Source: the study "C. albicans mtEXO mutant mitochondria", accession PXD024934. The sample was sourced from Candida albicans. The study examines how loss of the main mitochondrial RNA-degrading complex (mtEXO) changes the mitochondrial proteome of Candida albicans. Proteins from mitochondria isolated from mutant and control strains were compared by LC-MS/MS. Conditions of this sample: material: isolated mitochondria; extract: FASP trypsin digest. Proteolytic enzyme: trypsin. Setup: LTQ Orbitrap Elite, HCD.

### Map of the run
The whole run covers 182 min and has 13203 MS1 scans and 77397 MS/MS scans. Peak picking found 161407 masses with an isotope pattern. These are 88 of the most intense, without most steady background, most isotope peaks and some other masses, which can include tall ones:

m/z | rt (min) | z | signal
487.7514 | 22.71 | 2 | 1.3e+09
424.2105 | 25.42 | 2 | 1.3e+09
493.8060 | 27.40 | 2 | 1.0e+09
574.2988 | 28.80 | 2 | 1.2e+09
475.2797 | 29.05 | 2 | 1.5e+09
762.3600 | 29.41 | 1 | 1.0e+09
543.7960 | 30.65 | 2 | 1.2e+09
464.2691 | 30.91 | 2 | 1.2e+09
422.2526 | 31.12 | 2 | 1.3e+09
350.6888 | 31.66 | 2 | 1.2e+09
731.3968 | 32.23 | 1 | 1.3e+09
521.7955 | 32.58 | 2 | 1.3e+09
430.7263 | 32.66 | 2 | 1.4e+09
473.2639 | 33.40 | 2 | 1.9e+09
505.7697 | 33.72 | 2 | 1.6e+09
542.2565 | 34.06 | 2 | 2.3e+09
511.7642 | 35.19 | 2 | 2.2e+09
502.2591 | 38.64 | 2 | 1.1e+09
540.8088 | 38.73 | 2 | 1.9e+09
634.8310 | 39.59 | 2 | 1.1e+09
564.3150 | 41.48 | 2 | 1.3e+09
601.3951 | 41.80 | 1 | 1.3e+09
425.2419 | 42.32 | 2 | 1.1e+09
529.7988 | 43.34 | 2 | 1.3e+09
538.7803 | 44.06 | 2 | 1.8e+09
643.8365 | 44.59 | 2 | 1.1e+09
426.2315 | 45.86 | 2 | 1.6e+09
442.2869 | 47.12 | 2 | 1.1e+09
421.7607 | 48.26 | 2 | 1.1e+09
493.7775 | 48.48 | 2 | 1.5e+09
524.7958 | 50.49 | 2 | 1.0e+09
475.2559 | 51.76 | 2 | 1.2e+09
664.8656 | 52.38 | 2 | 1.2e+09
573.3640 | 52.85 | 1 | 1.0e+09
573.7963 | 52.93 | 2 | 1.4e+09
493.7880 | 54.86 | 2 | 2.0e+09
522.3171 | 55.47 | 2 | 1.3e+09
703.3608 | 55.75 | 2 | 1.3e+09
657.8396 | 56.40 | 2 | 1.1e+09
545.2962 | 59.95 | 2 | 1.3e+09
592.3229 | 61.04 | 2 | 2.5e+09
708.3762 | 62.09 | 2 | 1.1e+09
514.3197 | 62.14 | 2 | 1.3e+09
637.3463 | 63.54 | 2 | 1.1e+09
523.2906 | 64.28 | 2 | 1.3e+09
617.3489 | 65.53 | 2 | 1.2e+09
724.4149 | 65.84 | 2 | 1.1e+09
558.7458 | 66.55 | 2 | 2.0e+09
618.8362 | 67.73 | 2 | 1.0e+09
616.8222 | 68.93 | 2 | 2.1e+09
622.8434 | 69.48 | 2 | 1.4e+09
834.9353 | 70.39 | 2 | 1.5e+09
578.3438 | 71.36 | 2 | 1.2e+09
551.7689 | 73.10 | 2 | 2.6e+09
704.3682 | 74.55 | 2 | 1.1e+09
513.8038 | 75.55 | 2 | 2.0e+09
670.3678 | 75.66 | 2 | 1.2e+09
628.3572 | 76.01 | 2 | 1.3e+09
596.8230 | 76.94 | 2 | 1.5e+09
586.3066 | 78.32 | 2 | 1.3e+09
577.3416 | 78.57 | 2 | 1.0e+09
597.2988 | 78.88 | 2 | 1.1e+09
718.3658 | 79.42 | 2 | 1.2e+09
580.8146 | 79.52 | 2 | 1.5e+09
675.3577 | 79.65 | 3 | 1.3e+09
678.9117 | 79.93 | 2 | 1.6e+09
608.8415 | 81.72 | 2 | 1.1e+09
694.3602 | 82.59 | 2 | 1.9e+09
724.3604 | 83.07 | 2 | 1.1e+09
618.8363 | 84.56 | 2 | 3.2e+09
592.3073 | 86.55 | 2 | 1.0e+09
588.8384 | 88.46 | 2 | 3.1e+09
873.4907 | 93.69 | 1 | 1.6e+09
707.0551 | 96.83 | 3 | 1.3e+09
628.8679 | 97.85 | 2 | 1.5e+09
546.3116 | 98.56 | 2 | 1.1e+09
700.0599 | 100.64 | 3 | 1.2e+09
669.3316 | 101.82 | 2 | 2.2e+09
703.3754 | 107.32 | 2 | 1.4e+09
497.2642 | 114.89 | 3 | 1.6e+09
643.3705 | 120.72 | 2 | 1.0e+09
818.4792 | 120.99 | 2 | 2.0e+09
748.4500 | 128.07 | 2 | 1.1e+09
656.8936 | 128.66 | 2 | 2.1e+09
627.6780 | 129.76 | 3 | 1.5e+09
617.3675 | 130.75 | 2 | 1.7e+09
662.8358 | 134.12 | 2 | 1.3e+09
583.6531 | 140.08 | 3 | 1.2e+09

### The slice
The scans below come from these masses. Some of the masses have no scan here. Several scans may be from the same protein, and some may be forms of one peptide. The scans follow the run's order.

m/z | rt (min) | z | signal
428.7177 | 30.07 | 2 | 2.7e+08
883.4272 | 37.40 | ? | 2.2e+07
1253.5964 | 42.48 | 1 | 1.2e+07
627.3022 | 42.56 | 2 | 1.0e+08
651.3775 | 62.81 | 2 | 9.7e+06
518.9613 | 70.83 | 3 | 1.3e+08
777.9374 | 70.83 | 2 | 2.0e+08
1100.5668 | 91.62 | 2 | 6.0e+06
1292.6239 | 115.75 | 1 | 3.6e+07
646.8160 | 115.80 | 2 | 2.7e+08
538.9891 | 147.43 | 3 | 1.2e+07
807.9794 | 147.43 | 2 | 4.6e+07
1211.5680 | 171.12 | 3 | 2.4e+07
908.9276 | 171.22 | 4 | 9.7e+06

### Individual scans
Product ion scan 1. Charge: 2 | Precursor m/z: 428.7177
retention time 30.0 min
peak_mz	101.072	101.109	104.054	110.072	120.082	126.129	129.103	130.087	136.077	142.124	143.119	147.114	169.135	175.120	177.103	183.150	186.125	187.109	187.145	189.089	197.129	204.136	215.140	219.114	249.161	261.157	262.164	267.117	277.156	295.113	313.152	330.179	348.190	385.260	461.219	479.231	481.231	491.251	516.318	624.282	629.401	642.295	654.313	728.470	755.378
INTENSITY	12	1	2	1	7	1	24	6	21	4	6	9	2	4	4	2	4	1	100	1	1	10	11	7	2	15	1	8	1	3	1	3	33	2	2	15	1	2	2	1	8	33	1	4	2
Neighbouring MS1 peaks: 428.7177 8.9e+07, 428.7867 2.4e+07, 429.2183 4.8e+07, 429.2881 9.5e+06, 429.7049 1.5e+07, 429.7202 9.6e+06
Fragment assignments: 101.109: K immonium | 104.054: M immonium | 129.103: y1-H2O | 130.087: y1-NH3 | 136.077: Y immonium | 147.114: y1 | 186.125: y2-H2O | 187.109: y2-NH3 | 187.145: a2 | 197.129: b2-H2O | 204.136: y2 | 215.140: b2 | 249.161: internal-LY-CO | 261.157: y3 | 267.117: internal-YM-CO | 277.156: internal-LY | 295.113: internal-YM | 330.179: y4-H2O | 348.190: y4 | 461.219: y5-H2O | 479.231: y5 | 624.282: y6-H2O | 642.295: y6 | 755.378: y7
Putative peptide: TLYMSGGK
Certainty: 0.99
Source protein: Pyruvate dehydrogenase E1 component subunit beta (PDB1, Q5A5V6)

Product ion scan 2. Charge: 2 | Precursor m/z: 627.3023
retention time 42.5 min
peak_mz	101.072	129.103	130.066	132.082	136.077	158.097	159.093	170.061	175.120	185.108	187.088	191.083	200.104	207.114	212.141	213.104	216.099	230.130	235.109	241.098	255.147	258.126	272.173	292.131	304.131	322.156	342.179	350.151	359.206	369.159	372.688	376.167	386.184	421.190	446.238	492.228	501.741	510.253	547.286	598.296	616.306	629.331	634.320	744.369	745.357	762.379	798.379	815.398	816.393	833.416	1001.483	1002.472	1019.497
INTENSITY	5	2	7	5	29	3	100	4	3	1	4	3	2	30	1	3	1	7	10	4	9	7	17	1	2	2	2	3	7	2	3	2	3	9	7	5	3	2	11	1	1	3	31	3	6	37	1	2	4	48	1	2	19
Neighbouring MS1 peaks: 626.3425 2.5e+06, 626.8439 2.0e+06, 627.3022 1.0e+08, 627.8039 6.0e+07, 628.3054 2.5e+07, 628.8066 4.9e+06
Fragment assignments: 101.072: Q immonium | 136.077: Y immonium | 159.093: W immonium | 175.120: y1 | 200.104: internal-AQ | 207.114: a2 | 216.099: internal-QS | 230.130: internal-WA-CO | 235.109: b2 | 255.147: y2-NH3 | 258.126: internal-WA | 272.173: y2 | 322.156: internal-YW-CO | 342.179: y3-NH3 | 350.151: internal-YW | 359.206: y3 | 372.688: y7-H2O²⁺ | 386.184: internal-WAQ | 421.190: b3 | 446.238: y4 | 492.228: b4 | 501.741: y9-NH3²⁺ | 510.253: y9²⁺ | 547.286: y5 | 616.306: y6-H2O | 634.320: y6 | 744.369: y7-H2O | 745.357: y7-NH3 | 762.379: y7 | 815.398: y8-H2O | 816.393: y8-NH3 | 833.416: y8 | 1001.483: y9-H2O | 1002.472: y9-NH3 | 1019.497: y9
Putative peptide: AYWAQSTSSPR
Certainty: 0.99
Source protein: Uncharacterized protein (CAALFM_C102650WA, A0A1D8PCU5)

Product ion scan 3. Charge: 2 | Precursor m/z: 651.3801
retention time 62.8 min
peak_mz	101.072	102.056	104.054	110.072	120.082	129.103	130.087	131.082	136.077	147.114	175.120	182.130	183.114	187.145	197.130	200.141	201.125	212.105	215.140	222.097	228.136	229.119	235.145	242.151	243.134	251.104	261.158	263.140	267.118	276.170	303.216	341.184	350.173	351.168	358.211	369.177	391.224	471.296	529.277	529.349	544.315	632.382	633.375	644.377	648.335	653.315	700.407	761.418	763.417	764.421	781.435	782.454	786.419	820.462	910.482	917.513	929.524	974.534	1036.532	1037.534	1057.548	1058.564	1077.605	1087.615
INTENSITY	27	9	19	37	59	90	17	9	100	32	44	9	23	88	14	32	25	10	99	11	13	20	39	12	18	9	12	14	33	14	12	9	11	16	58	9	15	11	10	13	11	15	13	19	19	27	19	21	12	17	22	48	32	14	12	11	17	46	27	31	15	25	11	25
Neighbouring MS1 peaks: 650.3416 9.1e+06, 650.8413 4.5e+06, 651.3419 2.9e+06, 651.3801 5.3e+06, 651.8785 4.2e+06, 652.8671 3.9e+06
Fragment assignments: 102.056: E immonium | 129.103: y1-H2O | 130.087: y1-NH3 | 147.114: y1 | 187.145: a2 | 197.130: b2-H2O | 215.140: b2 | 228.136: internal-LGG | 303.216: y2 | 529.277: y4-H2O | 544.315: y10²⁺ | 648.335: y5 | 761.418: y6 | 917.513: y8 | 974.534: y9 | 1087.615: y10
Putative peptide: TLLGGVITEDRK
Certainty: 0.99
Source protein: FK506-binding protein 3 (FPR3, Q59VR3)
Likely interfering peptide: EIFEHDQLIR, 2+, precursor 650.34. Ions: 175.120: y1 | 243.134: b2 | 529.349: y4 | 644.377: y5 | 781.435: y6 | 910.482: y7 | 1057.548: y8

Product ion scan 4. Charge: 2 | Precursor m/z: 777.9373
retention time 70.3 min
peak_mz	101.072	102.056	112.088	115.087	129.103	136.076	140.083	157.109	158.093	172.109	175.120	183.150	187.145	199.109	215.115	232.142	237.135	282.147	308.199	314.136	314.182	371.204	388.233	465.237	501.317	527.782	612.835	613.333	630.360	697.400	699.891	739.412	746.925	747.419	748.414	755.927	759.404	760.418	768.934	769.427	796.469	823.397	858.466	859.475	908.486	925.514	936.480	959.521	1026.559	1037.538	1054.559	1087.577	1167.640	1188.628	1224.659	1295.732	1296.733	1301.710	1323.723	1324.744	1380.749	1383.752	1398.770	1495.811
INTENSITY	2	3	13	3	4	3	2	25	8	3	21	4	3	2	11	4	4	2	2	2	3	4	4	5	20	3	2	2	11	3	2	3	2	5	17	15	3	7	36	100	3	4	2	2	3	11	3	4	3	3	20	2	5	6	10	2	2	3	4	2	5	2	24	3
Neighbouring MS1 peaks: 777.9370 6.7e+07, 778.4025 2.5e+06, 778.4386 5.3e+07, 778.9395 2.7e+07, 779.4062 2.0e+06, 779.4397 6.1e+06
Fragment assignments: 101.072: Q immonium | 102.056: E immonium | 112.088: R-NH3 immonium | 157.109: y1-H2O | 158.093: y1-NH3 | 175.120: y1 | 215.115: y2-NH3 | 232.142: y2 | 237.135: b2-NH3 | 314.182: y3-NH3 | 371.204: y4-NH3 | 388.233: y4 | 501.317: y5 | 527.782: b9²⁺ | 612.835: b11²⁺ | 613.333: y6-NH3 | 630.360: y6 | 697.400: b6 | 699.891: y13²⁺ | 759.404: y7 | 768.934: p-H2O²⁺ | 769.427: p-NH3²⁺ | 796.469: b7 | 858.466: y8 | 908.486: b8-NH3 | 925.514: b8 | 959.521: y9 | 1026.559: a9 | 1037.538: b9-NH3 | 1054.559: b9 | 1087.577: y10 | 1167.640: b10 | 1188.628: y11 | 1224.659: b11 | 1295.732: a12 | 1296.733: a12+i | 1301.710: y12 | 1323.723: b12 | 1380.749: b13 | 1398.770: y13
Putative peptide: RPITQTVEELGVGR
Certainty: 0.99
Source protein: Uncharacterized protein (CAALFM_C102650WA, A0A1D8PCU5)

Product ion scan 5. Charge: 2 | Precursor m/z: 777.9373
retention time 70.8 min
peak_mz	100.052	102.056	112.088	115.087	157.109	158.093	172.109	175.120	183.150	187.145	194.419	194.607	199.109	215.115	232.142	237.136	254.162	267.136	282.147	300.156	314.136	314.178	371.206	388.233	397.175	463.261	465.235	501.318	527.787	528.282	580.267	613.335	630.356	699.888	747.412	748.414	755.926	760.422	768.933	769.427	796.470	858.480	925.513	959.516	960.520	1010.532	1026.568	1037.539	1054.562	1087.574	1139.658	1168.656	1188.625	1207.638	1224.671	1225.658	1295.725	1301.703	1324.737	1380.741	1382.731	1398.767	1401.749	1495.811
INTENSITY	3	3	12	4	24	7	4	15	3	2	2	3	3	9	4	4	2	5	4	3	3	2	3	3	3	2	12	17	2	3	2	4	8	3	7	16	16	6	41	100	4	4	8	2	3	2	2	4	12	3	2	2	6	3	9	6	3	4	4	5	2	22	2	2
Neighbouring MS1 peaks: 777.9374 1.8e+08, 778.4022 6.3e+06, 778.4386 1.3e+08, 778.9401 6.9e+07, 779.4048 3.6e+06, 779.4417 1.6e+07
The same precursor as scan 4. The peaks in common include scan 4's y6, y8, y9, y10, y11, y12, y13 and y13²⁺.
Fragment assignments: 102.056: E immonium | 112.088: R-NH3 immonium | 157.109: y1-H2O | 158.093: y1-NH3 | 175.120: y1 | 215.115: y2-NH3 | 232.142: y2 | 237.136: b2-NH3 | 254.162: b2 | 282.147: internal-ELG-H2O | 300.156: internal-ELG | 314.178: y3-NH3 | 371.206: y4-NH3 | 388.233: y4 | 463.261: b8²⁺ | 501.318: y5 | 527.787: b9²⁺ | 613.335: y6-NH3 | 630.356: y6 | 699.888: y13²⁺ | 768.933: p-H2O²⁺ | 769.427: p-NH3²⁺ | 796.470: b7 | 858.480: y8 | 925.513: b8 | 959.516: y9 | 1026.568: a9 | 1037.539: b9-NH3 | 1054.562: b9 | 1087.574: y10 | 1188.625: y11 | 1207.638: b11-NH3 | 1224.671: b11 | 1301.703: y12 | 1380.741: b13 | 1398.767: y13
Putative peptide: RPITQTVEELGVGR
Certainty: 0.99
Source protein: Uncharacterized protein (CAALFM_C102650WA, A0A1D8PCU5)

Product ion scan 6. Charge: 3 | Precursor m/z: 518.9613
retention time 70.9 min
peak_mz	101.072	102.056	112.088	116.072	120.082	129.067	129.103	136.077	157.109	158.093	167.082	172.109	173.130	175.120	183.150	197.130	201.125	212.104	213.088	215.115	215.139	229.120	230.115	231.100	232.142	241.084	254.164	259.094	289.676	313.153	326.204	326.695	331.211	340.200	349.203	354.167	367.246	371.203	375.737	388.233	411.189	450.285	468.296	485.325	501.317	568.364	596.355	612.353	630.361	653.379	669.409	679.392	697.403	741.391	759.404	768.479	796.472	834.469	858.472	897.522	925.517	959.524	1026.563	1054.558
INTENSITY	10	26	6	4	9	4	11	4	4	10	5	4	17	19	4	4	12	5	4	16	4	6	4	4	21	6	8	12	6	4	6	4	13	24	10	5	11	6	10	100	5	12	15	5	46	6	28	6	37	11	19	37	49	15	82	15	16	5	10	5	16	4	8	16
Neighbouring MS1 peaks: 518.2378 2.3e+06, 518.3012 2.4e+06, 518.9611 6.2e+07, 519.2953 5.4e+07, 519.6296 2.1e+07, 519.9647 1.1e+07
Same neutral mass as scan 4, at another charge. Shared peaks include scan 4's y1, y2, y4, y5, y6, y7, y8 and y9.
Fragment assignments: 101.072: Q immonium | 102.056: E immonium | 112.088: R-NH3 immonium | 157.109: y1-H2O | 158.093: y1-NH3 | 173.130: internal-TV-CO | 175.120: y1 | 197.130: internal-IT-H2O | 201.125: internal-TV | 212.104: internal-TQ-H2O | 215.115: y2-NH3 | 215.139: internal-IT | 229.120: internal-VE | 230.115: internal-TQ | 231.100: internal-EE-CO | 232.142: y2 | 241.084: internal-EE-H2O | 254.164: b2 | 259.094: internal-EE | 289.676: b5-H2O²⁺ | 331.211: y3 | 340.200: b6-H2O²⁺ | 349.203: b6²⁺ | 367.246: b3 | 371.203: y4-NH3 | 388.233: y4 | 450.285: b4-H2O | 468.296: b4 | 501.317: y5 | 568.364: a5 | 596.355: b5 | 612.353: y6-H2O | 630.361: y6 | 669.409: a6 | 679.392: b6-H2O | 697.403: b6 | 741.391: y7-H2O | 759.404: y7 | 768.479: a7 | 796.472: b7 | 858.472: y8 | 897.522: a8 | 925.517: b8 | 959.524: y9 | 1026.563: a9 | 1054.558: b9
Putative peptide: RPITQTVEELGVGR
Certainty: 0.99
Source protein: Uncharacterized protein (CAALFM_C102650WA, A0A1D8PCU5)

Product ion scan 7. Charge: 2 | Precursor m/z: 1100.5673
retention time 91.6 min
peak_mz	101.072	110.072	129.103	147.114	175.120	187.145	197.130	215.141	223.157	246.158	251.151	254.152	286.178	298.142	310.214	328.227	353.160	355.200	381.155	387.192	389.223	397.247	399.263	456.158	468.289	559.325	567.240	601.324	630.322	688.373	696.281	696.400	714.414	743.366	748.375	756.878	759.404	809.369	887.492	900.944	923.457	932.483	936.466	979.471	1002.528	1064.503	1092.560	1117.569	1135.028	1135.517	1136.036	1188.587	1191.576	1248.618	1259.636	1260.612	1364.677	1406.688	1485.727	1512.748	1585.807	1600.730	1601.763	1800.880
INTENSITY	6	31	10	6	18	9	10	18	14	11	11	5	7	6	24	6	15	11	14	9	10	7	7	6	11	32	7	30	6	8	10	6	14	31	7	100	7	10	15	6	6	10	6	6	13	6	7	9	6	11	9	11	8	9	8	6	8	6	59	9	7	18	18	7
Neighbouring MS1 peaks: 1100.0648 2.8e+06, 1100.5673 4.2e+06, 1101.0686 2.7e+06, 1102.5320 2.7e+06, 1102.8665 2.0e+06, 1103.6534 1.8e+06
Fragment assignments: 175.120: y1 | 187.145: a2 | 197.130: b2-H2O | 215.141: b2 | 286.178: internal-TLA | 298.142: internal-PEA | 310.214: b3-H2O | 328.227: b3 | 387.192: internal-ASLD | 399.263: b4 | 468.289: b5-H2O | 559.325: y5 | 630.322: y12²⁺ | 688.373: y6 | 696.400: b7-H2O | 714.414: b7 | 743.366: y14²⁺ | 759.404: y7 | 887.492: y8 | 900.944: y17²⁺ | 936.466: y18²⁺ | 1002.528: y9 | 1117.569: y10 | 1188.587: y11 | 1259.636: y12 | 1485.727: y14 | 1600.730: y15 | 1800.880: y17
Putative peptide: ITLASLDPEAADDKAEPSSLR via the M+1 peak
Certainty: 0.99
Source protein: FK506-binding protein 3 (FPR3, Q59VR3)

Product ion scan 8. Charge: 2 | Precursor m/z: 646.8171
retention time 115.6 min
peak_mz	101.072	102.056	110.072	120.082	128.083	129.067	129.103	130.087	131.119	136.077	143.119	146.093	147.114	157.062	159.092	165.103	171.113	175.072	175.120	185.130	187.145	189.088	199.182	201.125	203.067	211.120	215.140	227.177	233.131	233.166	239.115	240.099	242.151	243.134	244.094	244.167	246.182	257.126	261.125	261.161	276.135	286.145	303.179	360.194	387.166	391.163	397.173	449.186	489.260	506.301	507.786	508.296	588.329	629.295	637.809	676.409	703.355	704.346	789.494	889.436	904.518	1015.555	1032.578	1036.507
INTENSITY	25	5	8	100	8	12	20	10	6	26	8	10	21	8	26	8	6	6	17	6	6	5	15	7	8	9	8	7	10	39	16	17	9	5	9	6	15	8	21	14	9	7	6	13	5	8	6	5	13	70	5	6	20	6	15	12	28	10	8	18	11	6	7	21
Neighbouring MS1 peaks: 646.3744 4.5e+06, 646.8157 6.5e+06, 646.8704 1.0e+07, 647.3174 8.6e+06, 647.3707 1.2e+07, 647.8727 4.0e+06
Fragment assignments: 101.072: a1 | 120.082: F immonium | 159.092: W immonium | 175.120: y1 | 239.115: b2-H2O | 240.099: b2-NH3 | 257.126: b2 | 303.179: y2 | 387.166: b3-NH3 | 449.186: internal-FWD | 489.260: y3 | 588.329: y4 | 637.809: p-H2O²⁺ | 703.355: y5 | 889.436: y6 | 1036.507: y7
Putative peptide: QQFWDVWQR
Certainty: 0.99
Source protein: Uncharacterized protein (CAALFM_C102650WA, A0A1D8PCU5)
Likely interfering peptide: IFQDLGIPYVK, 2+, precursor 646.87. Ions: 147.114: y1 | 246.182: y2 | 261.161: b2 | 506.301: y4 | 676.409: y6 | 789.494: y7 | 904.518: y8 | 1032.578: y9

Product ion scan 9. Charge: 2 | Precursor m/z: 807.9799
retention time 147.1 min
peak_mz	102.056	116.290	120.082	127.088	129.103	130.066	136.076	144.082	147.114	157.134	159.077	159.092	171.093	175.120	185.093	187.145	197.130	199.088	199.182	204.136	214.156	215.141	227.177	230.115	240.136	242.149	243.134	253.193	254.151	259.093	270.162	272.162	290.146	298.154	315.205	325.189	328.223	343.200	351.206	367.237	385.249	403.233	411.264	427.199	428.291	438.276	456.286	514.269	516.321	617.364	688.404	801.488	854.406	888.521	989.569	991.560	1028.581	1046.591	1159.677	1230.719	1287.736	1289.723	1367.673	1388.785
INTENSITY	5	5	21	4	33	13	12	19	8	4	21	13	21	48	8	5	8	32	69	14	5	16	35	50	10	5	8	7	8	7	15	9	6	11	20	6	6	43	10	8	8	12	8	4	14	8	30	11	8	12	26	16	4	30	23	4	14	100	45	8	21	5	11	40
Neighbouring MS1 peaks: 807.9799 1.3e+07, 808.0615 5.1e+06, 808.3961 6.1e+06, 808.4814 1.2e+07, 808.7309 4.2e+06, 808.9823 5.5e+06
Fragment assignments: 159.077: internal-TG | 175.120: y1 | 187.145: internal-IT-CO | 197.130: internal-IT-H2O | 199.182: a2 | 215.141: internal-IT | 227.177: b2 | 230.115: internal-TGA | 254.151: internal-ITG-H2O | 272.162: internal-ITG | 290.146: y2 | 328.223: b3 | 343.200: internal-ITGA | 367.237: b4-H2O | 385.249: b4 | 403.233: y3 | 428.291: a5 | 438.276: b5-H2O | 456.286: b5 | 516.321: y4 | 617.364: y5 | 688.404: y6 | 801.488: y7 | 888.521: y8 | 989.569: y9 | 1028.581: y10-H2O | 1046.591: y10 | 1159.677: y11 | 1230.719: y12 | 1287.736: y13 | 1388.785: y14
Putative peptide: IITGALGTSIATILDR
Certainty: 0.99
Source protein: Uncharacterized protein (CAALFM_C102650WA, A0A1D8PCU5)

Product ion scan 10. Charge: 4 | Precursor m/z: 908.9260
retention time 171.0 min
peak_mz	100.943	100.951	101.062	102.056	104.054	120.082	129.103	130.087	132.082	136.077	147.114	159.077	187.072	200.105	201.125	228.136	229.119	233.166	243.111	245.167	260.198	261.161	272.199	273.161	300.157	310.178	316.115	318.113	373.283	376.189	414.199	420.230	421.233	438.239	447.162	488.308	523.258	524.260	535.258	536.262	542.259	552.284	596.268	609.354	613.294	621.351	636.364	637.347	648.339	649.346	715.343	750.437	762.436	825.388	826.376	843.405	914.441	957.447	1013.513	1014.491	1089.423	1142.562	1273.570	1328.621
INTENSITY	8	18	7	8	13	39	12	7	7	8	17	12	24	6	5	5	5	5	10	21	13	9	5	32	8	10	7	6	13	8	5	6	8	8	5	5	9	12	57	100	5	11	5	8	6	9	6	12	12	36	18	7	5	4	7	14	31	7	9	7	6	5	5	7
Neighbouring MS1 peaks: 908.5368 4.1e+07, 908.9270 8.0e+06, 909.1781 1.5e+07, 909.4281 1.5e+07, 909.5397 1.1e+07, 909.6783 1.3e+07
Fragment assignments: 102.056: E immonium | 104.054: M immonium | 120.082: F immonium | 129.103: y1-H2O | 130.087: y1-NH3 | 136.077: Y immonium | 147.114: y1 | 159.077: a2 | 187.072: b2 | 200.105: internal-QA | 201.125: internal-LS | 228.136: internal-LN | 229.119: internal-LD | 233.166: internal-FL-CO | 243.111: internal-NQ | 261.161: internal-FL | 300.157: b3 | 310.178: y2 | 316.115: internal-GEE | 318.113: internal-MGE | 414.199: b4 | 420.230: y4-H2O | 438.239: y4 | 535.258: y5-NH3 | 542.259: b5 | 552.284: y5 | 596.268: b6-NH3 | 613.294: b6 | 715.343: y6 | 826.376: y7-NH3 | 843.405: y7 | 914.441: y8 | 957.447: b17²⁺ | 1013.513: y9 | 1142.562: y10 | 1328.621: y12
Putative peptide: DALNQALSEELDRDEDVFLMGEEVAQYNGAYK
Certainty: 0.99
Source protein: Pyruvate dehydrogenase E1 component subunit beta (PDB1, Q5A5V6)

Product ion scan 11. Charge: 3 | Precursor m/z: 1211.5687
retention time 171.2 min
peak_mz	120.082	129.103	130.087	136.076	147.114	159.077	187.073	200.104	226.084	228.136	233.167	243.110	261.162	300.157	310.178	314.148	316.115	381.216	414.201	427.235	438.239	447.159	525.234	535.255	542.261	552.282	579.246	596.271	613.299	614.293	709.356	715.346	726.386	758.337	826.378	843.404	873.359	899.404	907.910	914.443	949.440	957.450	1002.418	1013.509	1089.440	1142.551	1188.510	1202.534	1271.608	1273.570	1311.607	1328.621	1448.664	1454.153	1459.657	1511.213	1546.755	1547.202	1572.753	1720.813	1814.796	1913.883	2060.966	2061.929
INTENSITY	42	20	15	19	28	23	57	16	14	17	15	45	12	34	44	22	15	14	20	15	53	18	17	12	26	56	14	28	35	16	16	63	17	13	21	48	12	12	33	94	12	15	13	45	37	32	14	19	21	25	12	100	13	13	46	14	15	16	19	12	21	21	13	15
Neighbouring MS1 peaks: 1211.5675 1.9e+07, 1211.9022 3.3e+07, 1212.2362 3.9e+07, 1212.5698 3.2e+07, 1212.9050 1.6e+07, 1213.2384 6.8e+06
Same neutral mass as scan 10, at another charge and at about the same time. The peaks in common include scan 10's y4, y5, y6, y7, y8, y9, y10 and y12.
Fragment assignments: 120.082: F immonium | 129.103: y1-H2O | 130.087: y1-NH3 | 136.076: Y immonium | 147.114: y1 | 159.077: a2 | 187.073: b2 | 200.104: internal-QA | 228.136: internal-LN | 233.167: internal-FL-CO | 243.110: internal-NQ | 261.162: internal-FL | 300.157: b3 | 310.178: y2 | 314.148: internal-NQA | 316.115: internal-GEE | 381.216: y3 | 414.201: b4 | 427.235: internal-ALNQ | 438.239: y4 | 447.159: internal-MGEE | 525.234: b5-NH3 | 535.255: y5-NH3 | 542.261: b5 | 552.282: y5 | 596.271: b6-NH3 | 613.299: b6 | 709.356: b7-NH3 | 715.346: y6 | 726.386: b7 | 826.378: y7-NH3 | 843.404: y7 | 899.404: b16-NH3²⁺ | 907.910: b16²⁺ | 914.443: y8 | 957.450: b17²⁺ | 1013.509: y9 | 1142.551: y10 | 1271.608: y11 | 1311.607: y12-NH3 | 1328.621: y12 | 1454.153: y25²⁺ | 1459.657: y13 | 1572.753: y14 | 1913.883: b17 | 2060.966: b18
Putative peptide: DALNQALSEELDRDEDVFLMGEEVAQYNGAYK
Certainty: 0.99
Source protein: Pyruvate dehydrogenase E1 component subunit beta (PDB1, Q5A5V6)

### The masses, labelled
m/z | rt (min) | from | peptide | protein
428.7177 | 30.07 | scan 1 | TLYMSGGK | PDB1
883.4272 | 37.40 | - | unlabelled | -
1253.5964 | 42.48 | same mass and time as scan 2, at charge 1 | AYWAQSTSSPR | Uncharacterized protein (A0A1D8PCU5)
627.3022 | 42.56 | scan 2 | AYWAQSTSSPR | Uncharacterized protein (A0A1D8PCU5)
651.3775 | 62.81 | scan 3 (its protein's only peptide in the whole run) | TLLGGVITEDRK | FPR3 (rests on one peptide)
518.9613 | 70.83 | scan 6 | RPITQTVEELGVGR | Uncharacterized protein (A0A1D8PCU5)
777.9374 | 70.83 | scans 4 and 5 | RPITQTVEELGVGR | Uncharacterized protein (A0A1D8PCU5)
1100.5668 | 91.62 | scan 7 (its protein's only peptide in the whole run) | ITLASLDPEAADDKAEPSSLR via the M+1 peak | FPR3 (rests on one peptide)
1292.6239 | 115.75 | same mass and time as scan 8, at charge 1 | QQFWDVWQR | Uncharacterized protein (A0A1D8PCU5)
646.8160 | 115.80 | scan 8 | QQFWDVWQR | Uncharacterized protein (A0A1D8PCU5)
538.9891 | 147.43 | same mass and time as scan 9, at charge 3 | IITGALGTSIATILDR | Uncharacterized protein (A0A1D8PCU5)
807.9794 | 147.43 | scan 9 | IITGALGTSIATILDR | Uncharacterized protein (A0A1D8PCU5)
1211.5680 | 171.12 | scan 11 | DALNQALSEELDRDEDVFLMGEEVAQYNGAYK | PDB1
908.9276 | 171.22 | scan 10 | DALNQALSEELDRDEDVFLMGEEVAQYNGAYK | PDB1

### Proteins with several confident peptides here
- Scans 1, 10 and 11: 2 peptides of Pyruvate dehydrogenase E1 component subunit beta (PDB1, Q5A5V6). These scans cover residues 56-87 and 149-156 of its 379 residues.
- Scans 2, 4, 5, 6, 8 and 9: 4 peptides of Uncharacterized protein (CAALFM_C102650WA, A0A1D8PCU5). These scans cover residues 130-156 and 173-195 of its 200 residues.
- Scans 3 and 7: 2 peptides of FK506-binding protein 3 (FPR3, Q59VR3). These scans cover residues 33-53 and 319-330 of its 426 residues.